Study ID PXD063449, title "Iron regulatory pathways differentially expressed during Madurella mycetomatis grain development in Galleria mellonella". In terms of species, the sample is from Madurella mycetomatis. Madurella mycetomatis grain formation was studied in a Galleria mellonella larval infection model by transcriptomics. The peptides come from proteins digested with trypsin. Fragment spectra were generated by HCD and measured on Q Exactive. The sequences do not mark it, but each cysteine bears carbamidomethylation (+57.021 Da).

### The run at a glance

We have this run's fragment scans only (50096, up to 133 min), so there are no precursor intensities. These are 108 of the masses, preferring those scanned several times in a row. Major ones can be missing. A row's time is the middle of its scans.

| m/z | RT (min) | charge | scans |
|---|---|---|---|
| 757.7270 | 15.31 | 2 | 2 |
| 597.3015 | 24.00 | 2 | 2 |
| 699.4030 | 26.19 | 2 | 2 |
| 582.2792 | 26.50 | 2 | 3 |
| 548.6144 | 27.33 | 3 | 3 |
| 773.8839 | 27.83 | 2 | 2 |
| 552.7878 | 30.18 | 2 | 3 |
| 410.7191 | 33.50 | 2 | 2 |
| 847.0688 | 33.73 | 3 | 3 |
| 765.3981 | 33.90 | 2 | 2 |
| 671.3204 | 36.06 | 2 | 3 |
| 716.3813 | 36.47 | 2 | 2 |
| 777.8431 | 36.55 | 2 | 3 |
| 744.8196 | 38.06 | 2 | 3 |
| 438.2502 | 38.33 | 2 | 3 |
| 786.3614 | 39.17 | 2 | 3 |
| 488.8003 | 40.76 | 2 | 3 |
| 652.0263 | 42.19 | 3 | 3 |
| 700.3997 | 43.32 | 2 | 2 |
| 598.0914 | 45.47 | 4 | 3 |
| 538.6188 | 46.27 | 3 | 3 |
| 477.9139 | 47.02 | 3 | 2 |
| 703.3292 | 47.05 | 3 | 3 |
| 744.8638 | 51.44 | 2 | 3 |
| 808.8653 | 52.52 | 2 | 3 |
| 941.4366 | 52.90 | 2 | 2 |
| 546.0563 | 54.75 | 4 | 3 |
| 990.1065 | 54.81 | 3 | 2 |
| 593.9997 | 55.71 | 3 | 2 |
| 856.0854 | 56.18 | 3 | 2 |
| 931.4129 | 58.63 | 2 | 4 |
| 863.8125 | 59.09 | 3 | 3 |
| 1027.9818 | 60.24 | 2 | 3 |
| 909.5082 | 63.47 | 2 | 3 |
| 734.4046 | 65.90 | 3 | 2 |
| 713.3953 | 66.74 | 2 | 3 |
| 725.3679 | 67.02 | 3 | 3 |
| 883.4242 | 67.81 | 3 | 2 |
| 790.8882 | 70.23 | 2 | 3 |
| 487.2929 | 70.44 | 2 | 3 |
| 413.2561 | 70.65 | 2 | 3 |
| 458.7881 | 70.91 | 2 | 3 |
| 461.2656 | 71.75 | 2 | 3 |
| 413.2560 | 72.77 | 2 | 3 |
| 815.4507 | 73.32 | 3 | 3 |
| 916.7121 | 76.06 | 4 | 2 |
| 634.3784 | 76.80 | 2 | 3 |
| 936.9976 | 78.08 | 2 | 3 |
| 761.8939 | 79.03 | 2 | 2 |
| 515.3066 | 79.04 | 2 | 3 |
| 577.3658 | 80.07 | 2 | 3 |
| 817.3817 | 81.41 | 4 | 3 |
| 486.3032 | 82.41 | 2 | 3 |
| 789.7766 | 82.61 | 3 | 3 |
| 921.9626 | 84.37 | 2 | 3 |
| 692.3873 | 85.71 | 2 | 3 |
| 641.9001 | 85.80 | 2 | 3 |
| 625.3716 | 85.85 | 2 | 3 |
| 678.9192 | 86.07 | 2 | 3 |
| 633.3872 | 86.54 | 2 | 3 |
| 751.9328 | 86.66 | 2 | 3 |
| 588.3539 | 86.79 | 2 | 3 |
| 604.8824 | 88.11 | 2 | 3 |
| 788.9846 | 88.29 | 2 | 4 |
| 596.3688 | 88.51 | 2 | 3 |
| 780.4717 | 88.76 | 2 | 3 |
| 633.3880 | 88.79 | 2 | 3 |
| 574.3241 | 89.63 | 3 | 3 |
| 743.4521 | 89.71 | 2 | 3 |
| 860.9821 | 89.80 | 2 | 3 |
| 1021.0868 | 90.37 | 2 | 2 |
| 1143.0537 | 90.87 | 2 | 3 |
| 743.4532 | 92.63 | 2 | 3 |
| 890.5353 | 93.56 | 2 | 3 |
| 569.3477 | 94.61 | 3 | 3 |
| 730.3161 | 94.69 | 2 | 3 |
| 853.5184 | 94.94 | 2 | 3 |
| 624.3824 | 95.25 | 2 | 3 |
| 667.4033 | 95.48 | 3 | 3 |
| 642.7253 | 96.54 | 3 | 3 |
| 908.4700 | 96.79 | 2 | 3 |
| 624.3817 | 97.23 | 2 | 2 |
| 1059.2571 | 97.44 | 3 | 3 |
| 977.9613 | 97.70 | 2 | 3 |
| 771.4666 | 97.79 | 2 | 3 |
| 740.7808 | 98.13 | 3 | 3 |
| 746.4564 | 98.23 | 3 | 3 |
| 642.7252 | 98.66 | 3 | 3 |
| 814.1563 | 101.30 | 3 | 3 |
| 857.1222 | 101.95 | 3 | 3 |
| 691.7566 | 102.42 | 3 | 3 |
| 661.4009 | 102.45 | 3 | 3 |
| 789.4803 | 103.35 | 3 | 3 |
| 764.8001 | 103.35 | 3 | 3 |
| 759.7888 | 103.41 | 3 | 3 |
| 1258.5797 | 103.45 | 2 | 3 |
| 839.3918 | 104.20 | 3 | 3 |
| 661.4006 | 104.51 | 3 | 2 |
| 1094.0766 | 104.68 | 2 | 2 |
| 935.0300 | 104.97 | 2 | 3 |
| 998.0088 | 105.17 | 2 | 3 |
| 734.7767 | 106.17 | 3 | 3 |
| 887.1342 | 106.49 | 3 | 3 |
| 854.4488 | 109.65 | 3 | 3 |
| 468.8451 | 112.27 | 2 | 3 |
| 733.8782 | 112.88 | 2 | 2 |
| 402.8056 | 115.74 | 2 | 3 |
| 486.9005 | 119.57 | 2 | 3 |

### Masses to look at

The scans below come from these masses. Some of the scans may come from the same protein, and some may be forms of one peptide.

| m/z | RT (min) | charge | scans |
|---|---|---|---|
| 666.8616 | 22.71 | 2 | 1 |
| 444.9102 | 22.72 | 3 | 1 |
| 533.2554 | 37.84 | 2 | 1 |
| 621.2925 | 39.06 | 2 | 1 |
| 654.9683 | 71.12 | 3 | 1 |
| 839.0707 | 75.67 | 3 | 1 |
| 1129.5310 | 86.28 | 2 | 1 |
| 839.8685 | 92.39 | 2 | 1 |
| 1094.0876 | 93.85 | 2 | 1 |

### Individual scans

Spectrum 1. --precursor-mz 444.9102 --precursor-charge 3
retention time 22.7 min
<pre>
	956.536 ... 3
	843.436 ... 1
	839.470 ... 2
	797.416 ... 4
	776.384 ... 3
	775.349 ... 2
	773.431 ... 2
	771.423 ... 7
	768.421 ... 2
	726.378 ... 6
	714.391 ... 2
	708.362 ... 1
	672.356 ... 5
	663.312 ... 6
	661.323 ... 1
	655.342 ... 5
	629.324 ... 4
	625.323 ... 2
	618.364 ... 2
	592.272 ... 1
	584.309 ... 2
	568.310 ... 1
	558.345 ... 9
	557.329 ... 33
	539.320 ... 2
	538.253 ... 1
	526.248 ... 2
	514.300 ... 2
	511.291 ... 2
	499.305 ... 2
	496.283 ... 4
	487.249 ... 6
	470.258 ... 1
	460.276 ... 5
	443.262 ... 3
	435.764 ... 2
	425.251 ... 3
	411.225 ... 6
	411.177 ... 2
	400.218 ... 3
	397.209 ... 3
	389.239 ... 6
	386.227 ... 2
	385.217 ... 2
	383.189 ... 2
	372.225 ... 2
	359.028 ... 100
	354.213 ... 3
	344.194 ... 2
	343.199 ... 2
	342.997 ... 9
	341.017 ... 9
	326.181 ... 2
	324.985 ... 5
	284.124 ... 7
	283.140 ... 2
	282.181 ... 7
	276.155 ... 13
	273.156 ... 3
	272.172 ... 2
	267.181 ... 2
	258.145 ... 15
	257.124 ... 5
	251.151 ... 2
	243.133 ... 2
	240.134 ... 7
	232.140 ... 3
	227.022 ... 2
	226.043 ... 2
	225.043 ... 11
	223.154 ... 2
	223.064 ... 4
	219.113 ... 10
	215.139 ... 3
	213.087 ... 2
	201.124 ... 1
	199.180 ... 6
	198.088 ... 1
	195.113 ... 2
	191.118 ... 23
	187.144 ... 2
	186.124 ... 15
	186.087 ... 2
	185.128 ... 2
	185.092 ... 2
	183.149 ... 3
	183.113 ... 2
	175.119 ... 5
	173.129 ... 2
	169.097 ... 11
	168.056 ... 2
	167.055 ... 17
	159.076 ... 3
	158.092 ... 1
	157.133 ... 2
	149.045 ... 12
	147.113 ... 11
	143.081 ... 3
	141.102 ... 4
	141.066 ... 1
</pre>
Peak identities:
- y1 +K, 147.113
- y2 +E, 276.155
- y3 +L, 389.239
- y4 +A, 460.276
- y5 +P, 557.329
- y6 +D, 672.356
- y7 +V, 771.423
- y9 +GK, 956.536
- b2 +FA, 219.113
- y2-H2O, 258.145
- y5-H2O, 539.320
- y9-NH3++, 470.258
- a2, 191.118
- int. SGK, 273.156
- int. PAL, 282.181
- int. DPA, 284.124
- int. KVD, 343.199
- int. ASGK, 344.194
- int. SGKV, 372.225
- int. VDPA, 383.189
- int. DPAL, 397.209
- int. GKVD, 400.218
- int. PALE, 411.225
Best candidate: FAASGKVDPALEK (near certain, 99%)

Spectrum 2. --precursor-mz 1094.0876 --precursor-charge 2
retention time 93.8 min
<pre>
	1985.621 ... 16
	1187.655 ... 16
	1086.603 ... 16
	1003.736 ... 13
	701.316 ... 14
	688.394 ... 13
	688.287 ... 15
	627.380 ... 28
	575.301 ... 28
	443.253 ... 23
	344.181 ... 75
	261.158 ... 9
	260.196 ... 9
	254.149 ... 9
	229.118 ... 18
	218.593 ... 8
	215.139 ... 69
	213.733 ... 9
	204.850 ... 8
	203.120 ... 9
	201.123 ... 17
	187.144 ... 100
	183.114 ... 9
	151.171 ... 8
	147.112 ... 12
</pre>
Peak identities:
- y1 +K, 147.112
- y2 +L, 260.196
- y5 +DEA, 575.301
- y6 +L, 688.394
- y10, 1086.603
- y11 +T, 1187.655
- b2 +TI, 215.139
- b3 +E, 344.181
- b4 +V, 443.253
- a2, 187.144
- int. EV-CO, 201.123
- int. EV, 229.118
Best candidate: TIEVIDDTLTGEVLLDEALK (very likely, 90%)

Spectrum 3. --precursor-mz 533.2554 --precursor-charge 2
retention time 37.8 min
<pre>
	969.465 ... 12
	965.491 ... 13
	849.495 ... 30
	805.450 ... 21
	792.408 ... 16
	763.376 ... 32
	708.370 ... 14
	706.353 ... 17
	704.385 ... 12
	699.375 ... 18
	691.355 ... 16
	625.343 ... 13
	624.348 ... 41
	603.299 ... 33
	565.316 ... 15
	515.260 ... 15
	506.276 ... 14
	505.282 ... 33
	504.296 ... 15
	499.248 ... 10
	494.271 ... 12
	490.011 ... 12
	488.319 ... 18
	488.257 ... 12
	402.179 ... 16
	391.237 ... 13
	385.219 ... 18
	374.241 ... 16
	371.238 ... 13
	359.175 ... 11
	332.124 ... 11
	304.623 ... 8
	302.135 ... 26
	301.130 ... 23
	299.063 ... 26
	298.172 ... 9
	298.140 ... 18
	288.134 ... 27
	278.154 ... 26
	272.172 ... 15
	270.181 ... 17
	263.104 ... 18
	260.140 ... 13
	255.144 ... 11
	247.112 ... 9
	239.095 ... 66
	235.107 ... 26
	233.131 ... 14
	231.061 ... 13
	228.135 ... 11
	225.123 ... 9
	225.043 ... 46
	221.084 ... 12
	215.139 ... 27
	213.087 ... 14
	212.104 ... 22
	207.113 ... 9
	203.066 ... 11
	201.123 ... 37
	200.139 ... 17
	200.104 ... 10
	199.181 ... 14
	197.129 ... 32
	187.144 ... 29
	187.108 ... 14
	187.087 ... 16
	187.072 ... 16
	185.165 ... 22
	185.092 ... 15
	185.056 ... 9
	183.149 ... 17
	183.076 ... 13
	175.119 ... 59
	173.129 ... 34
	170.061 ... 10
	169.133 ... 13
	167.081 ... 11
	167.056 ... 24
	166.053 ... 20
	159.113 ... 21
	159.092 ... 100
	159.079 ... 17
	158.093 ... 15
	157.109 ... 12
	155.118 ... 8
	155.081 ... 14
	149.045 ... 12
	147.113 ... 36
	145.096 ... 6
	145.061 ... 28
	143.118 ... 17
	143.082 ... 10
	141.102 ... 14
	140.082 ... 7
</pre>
Peak identities:
- y1 +K, 147.113
- y2 +M, 278.154
- y3 +L, 391.237
- y4 +N, 505.282
- y5 +W, 691.355
- y6 +T, 792.408
- b2 +SG, 145.061
- y2-H2O, 260.140
- y4-NH3, 488.257
- imm. W, 159.092
Best candidate: SGETWNLMK (very likely, 95%)

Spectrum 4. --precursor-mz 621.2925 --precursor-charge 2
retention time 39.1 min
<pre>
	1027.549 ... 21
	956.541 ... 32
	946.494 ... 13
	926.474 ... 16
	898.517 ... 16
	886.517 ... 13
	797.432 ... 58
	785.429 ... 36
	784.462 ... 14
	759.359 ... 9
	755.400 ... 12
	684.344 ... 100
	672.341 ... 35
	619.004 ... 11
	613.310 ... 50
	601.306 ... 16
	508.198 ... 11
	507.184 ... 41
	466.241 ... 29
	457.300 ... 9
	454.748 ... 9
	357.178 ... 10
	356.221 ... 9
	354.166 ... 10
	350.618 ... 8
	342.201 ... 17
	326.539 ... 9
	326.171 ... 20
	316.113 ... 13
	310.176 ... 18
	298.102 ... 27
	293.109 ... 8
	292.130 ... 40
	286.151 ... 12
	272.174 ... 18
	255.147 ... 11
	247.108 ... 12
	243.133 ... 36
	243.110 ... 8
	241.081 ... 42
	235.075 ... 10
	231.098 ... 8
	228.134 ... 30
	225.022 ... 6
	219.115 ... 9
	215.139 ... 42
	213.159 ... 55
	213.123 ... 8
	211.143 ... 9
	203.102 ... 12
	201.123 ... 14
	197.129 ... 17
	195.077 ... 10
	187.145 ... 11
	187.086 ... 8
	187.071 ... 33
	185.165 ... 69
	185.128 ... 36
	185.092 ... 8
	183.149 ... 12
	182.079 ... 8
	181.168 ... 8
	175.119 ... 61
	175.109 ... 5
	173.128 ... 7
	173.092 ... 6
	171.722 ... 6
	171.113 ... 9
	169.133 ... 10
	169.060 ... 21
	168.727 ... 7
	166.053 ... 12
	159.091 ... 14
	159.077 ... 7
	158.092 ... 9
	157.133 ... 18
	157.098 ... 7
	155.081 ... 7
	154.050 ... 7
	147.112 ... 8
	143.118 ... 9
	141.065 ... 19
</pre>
Peak identities:
- y1 +R, 175.119
- y3 +YQ, 466.241
- y4 +F, 613.310
- y5 +A, 684.344
- y6 +L, 797.432
- y7 +E, 926.474
- b2 +EG, 187.071
- b3 +E, 316.113
- y1-NH3, 158.092
- y2-NH3, 286.151
- b2-H2O, 169.060
- b3-H2O, 298.102
- a2, 159.077
Best candidate: EGEELAFYQR (near certain, 99%)

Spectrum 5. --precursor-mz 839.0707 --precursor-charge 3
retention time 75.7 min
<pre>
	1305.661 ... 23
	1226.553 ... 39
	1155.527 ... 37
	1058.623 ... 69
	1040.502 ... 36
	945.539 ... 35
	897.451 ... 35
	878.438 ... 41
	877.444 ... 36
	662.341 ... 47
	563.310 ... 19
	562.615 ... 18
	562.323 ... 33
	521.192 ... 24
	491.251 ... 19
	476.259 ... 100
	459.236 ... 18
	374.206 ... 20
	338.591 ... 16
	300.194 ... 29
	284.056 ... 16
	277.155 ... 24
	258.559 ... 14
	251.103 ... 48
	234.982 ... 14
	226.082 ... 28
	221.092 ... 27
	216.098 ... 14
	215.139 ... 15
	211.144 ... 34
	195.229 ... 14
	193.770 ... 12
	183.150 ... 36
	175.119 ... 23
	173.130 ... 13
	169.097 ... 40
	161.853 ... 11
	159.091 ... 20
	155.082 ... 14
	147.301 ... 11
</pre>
Peak identities:
- y1 +R, 175.119
- y5, 662.341
- y7 +SQ, 877.444
- y8 +Y, 1040.502
- y9 +D, 1155.527
- y10 +A, 1226.553
- b4, 476.259
- y4-NH3, 459.236
- imm. W, 159.091
Best candidate: EKAFNQTDELLADYSQWPFGR (very likely, 90%)

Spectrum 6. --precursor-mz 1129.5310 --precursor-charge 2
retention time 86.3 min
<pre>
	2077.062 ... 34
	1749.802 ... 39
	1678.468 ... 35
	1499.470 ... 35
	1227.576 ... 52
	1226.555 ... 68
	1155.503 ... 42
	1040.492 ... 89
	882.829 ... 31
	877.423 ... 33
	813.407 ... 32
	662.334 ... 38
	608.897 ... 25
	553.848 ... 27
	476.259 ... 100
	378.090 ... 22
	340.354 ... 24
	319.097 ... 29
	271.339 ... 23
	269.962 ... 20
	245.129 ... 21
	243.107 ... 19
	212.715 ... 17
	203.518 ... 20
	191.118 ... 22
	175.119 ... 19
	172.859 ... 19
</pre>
Compared with scan 5, the neutral mass is about 257.14 Da lighter. Shared peaks include that scan's y1, y5, y8, y9 and y10.
Peak identities:
- y1 +R, 175.119
- y4 +PFG, 476.259
- y5 +W, 662.334
- y7 +SQ, 877.423
- y8 +Y, 1040.492
- y9 +D, 1155.503
- y10 +A, 1226.555
- a2, 191.118
- int. NQ, 243.107
- int. PF, 245.129
Best candidate: AFNQTDELLADYSQWPFGR (very likely, 90%)

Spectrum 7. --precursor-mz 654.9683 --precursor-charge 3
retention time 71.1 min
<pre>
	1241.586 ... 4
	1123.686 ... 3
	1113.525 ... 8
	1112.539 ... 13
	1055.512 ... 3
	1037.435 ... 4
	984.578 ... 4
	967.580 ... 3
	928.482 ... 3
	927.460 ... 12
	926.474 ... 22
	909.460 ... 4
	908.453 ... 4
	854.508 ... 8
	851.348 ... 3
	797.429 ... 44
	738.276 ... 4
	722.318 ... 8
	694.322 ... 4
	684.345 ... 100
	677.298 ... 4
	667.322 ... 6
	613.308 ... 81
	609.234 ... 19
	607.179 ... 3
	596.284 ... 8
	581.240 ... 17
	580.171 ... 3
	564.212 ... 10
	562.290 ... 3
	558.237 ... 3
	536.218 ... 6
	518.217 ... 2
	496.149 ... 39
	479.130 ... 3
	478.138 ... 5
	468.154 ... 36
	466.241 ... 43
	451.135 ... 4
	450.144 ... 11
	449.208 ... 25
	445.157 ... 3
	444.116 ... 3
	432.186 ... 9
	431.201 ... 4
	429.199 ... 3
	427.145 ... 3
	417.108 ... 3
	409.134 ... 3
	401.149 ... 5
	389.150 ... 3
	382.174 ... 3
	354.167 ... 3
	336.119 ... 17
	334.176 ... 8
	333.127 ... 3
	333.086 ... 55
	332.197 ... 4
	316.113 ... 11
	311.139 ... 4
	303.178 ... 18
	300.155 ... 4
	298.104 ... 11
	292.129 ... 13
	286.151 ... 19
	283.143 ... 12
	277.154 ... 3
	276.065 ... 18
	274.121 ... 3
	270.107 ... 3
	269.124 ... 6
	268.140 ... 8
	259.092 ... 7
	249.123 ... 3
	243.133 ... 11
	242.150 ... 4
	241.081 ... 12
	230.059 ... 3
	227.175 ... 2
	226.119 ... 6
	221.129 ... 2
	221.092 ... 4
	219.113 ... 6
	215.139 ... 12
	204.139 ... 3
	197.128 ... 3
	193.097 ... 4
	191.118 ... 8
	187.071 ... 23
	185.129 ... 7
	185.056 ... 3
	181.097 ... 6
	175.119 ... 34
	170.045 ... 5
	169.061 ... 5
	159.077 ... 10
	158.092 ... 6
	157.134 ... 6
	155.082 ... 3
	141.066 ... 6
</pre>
Relative to scan 4, the neutral mass is about 721.31 Da heavier. The peaks in common include that scan's y1, y3, y4, y5, y6 and y7.
Peak identities:
- y1 +R, 175.119
- y2 +Q, 303.178
- y3 +Y, 466.241
- y4 +F, 613.308
- y5 +A, 684.345
- y6 +L, 797.429
- y7 +E, 926.474
- y8 +E, 1055.512
- y9 +G, 1112.539
- y10 +E, 1241.586
- b2 +CD, 276.065
- b3 +G, 333.086
- b4 +Y, 496.149
- b5 +I, 609.234
- b6 +L, 722.318
- y1-NH3, 158.092
- y2-NH3, 286.151
- y4-NH3, 596.284
- y5-NH3, 667.322
- b4-H2O, 478.138
- a4, 468.154
- a5, 581.240
- a6, 694.322
- int. LA-CO, 157.134
- int. EG-CO, 159.077
- int. EG-H2O, 169.061
- int. LA, 185.129
- int. EG, 187.071
- int. AF-CO, 191.118
- int. GY-CO, 193.097
- int. LE-CO, 215.139
- int. AF, 219.113
- int. GY, 221.092
- int. IL, 227.175
- int. EE-H2O, 241.081
- int. LE, 243.133
- int. EE, 259.092
- int. YI, 277.154
- int. FY-CO, 283.143
- int. YQ, 292.129
- int. EGE-H2O, 298.104
- int. LEG, 300.155
- int. FY, 311.139
- int. EGE, 316.113
- int. LAF, 332.197
- int. GYI, 334.176
- int. DGY, 336.119
- int. AFY, 382.174
- int. LEGE, 429.199
- int. EGEE, 445.157
Best candidate: CDGYILEGEELAFYQR (near certain, 99%)

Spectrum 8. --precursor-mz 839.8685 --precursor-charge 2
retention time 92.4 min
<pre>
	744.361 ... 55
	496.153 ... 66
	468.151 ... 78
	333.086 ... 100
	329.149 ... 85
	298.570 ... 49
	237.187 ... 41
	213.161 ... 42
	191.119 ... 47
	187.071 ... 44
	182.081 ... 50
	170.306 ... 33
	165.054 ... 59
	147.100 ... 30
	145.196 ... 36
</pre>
Against scan 7, this peptide measures about 284.16 Da lighter. Shared peaks include scan 7's b3 and b4. Shifted by that mass: that scan's y3 to 182.081 (y1 here), y4 to 329.149 (y2 here).
Peak identities:
- y1 +Y, 182.081
- y2 +F, 329.149
- b3 +CDG, 333.086
- b4 +Y, 496.153
- a4, 468.151
Best candidate: CDGYILEGEELAFY (very likely, 90%)

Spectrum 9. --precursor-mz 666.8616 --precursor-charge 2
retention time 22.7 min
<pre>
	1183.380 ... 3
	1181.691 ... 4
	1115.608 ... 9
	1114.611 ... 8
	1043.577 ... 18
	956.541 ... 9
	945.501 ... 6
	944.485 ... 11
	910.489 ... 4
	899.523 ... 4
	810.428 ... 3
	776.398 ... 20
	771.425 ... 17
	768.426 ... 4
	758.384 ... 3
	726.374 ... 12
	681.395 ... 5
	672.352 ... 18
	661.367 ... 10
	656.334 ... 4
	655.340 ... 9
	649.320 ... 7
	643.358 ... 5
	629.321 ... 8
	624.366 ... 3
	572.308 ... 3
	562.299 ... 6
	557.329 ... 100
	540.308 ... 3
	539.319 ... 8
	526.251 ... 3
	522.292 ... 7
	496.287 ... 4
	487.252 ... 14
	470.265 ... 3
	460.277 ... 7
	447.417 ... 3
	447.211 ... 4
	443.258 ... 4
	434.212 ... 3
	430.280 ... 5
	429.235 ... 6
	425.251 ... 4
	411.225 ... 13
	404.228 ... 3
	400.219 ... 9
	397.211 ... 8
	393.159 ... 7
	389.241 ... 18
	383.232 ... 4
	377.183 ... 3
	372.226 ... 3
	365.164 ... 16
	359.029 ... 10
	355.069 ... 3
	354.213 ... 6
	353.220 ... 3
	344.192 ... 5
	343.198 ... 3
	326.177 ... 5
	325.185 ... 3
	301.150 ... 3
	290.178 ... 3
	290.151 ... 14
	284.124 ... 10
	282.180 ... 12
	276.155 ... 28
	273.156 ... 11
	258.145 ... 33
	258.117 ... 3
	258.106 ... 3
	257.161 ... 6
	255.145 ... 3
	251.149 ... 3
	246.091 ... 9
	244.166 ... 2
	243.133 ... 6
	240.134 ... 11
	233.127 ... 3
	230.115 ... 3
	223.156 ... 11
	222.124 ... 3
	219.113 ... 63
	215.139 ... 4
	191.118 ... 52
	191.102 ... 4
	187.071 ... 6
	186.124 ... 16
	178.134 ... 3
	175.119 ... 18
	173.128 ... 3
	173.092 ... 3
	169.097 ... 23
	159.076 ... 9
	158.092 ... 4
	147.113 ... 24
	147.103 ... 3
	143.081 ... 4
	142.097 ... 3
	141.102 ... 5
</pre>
The same neutral mass as scan 1, in a different charge state and at about the same time. The peaks in common include that scan's y1, y2, y3, y4, y5, y6, y7 and y9.
Peak identities:
- y1 +K, 147.113
- y2 +E, 276.155
- y3 +L, 389.241
- y4 +A, 460.277
- y5 +P, 557.329
- y6 +D, 672.352
- y7 +V, 771.425
- y8 +K, 899.523
- y9 +G, 956.541
- y10 +S, 1043.577
- y10++, 522.292
- y11 +A, 1114.611
- b2 +FA, 219.113
- b3 +A, 290.151
- b4 +S, 377.183
- b6 +GK, 562.299
- b7 +V, 661.367
- b8 +D, 776.398
- b10 +PA, 944.485
- y2-H2O, 258.145
- y5-H2O, 539.319
- y5-NH3, 540.308
- y9-NH3++, 470.265
- b7-H2O, 643.358
- b8-H2O, 758.384
- a2, 191.118
- int. PA-CO, 141.102
- int. AA, 143.081
- int. AS, 159.076
- int. PA, 169.097
- int. GK, 186.124
- int. LE-CO, 215.139
- int. AAS, 230.115
- int. LE, 243.133
- int. SGK-H2O, 255.145
- int. SGK, 273.156
- int. PAL, 282.180
- int. DPA, 284.124
- int. KVD, 343.198
- int. ASGK, 344.192
- int. SGKV, 372.226
- int. DPAL, 397.211
- int. GKVD, 400.219
- int. PALE, 411.225
- y11 13C, 1115.608
Best candidate: FAASGKVDPALEK (near certain, 99%)

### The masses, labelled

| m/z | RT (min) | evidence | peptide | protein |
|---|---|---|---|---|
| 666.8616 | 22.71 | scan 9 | FAASGKVDPALEK | 40S ribosomal protein S8 (A0A175WGV3) |
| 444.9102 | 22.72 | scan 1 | FAASGKVDPALEK | 40S ribosomal protein S8 (A0A175WGV3) |
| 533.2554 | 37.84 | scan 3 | SGETWNLMK | Vacuolar protein sorting-associated protein 74 (A0A175VV24) |
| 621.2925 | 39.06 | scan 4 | EGEELAFYQR | 40S ribosomal protein S8 (A0A175WGV3) |
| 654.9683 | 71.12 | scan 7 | CDGYILEGEELAFYQR | 40S ribosomal protein S8 (A0A175WGV3) |
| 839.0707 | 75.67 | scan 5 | EKAFNQTDELLADYSQWPFGR | Vacuolar protein sorting-associated protein 74 (A0A175VV24) |
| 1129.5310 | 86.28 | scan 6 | AFNQTDELLADYSQWPFGR | Vacuolar protein sorting-associated protein 74 (A0A175VV24) |
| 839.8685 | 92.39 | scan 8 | CDGYILEGEELAFY | 40S ribosomal protein S8 (A0A175WGV3) |
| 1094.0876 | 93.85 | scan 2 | TIEVIDDTLTGEVLLDEALK | Vacuolar protein sorting-associated protein 74 (A0A175VV24) |

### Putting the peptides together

- Scans 1, 4, 7, 8 and 9: 4 peptides of 40S ribosomal protein S8 (MMYC01_200759, A0A175WGV3). These scans cover residues 139-151 and 172-187 of its 191 residues.
- Scans 2, 3, 5 and 6: 4 peptides of Vacuolar protein sorting-associated protein 74 (MMYC01_208226, A0A175VV24). These scans cover residues 138-157, 175-183 and 289-309 of its 355 residues.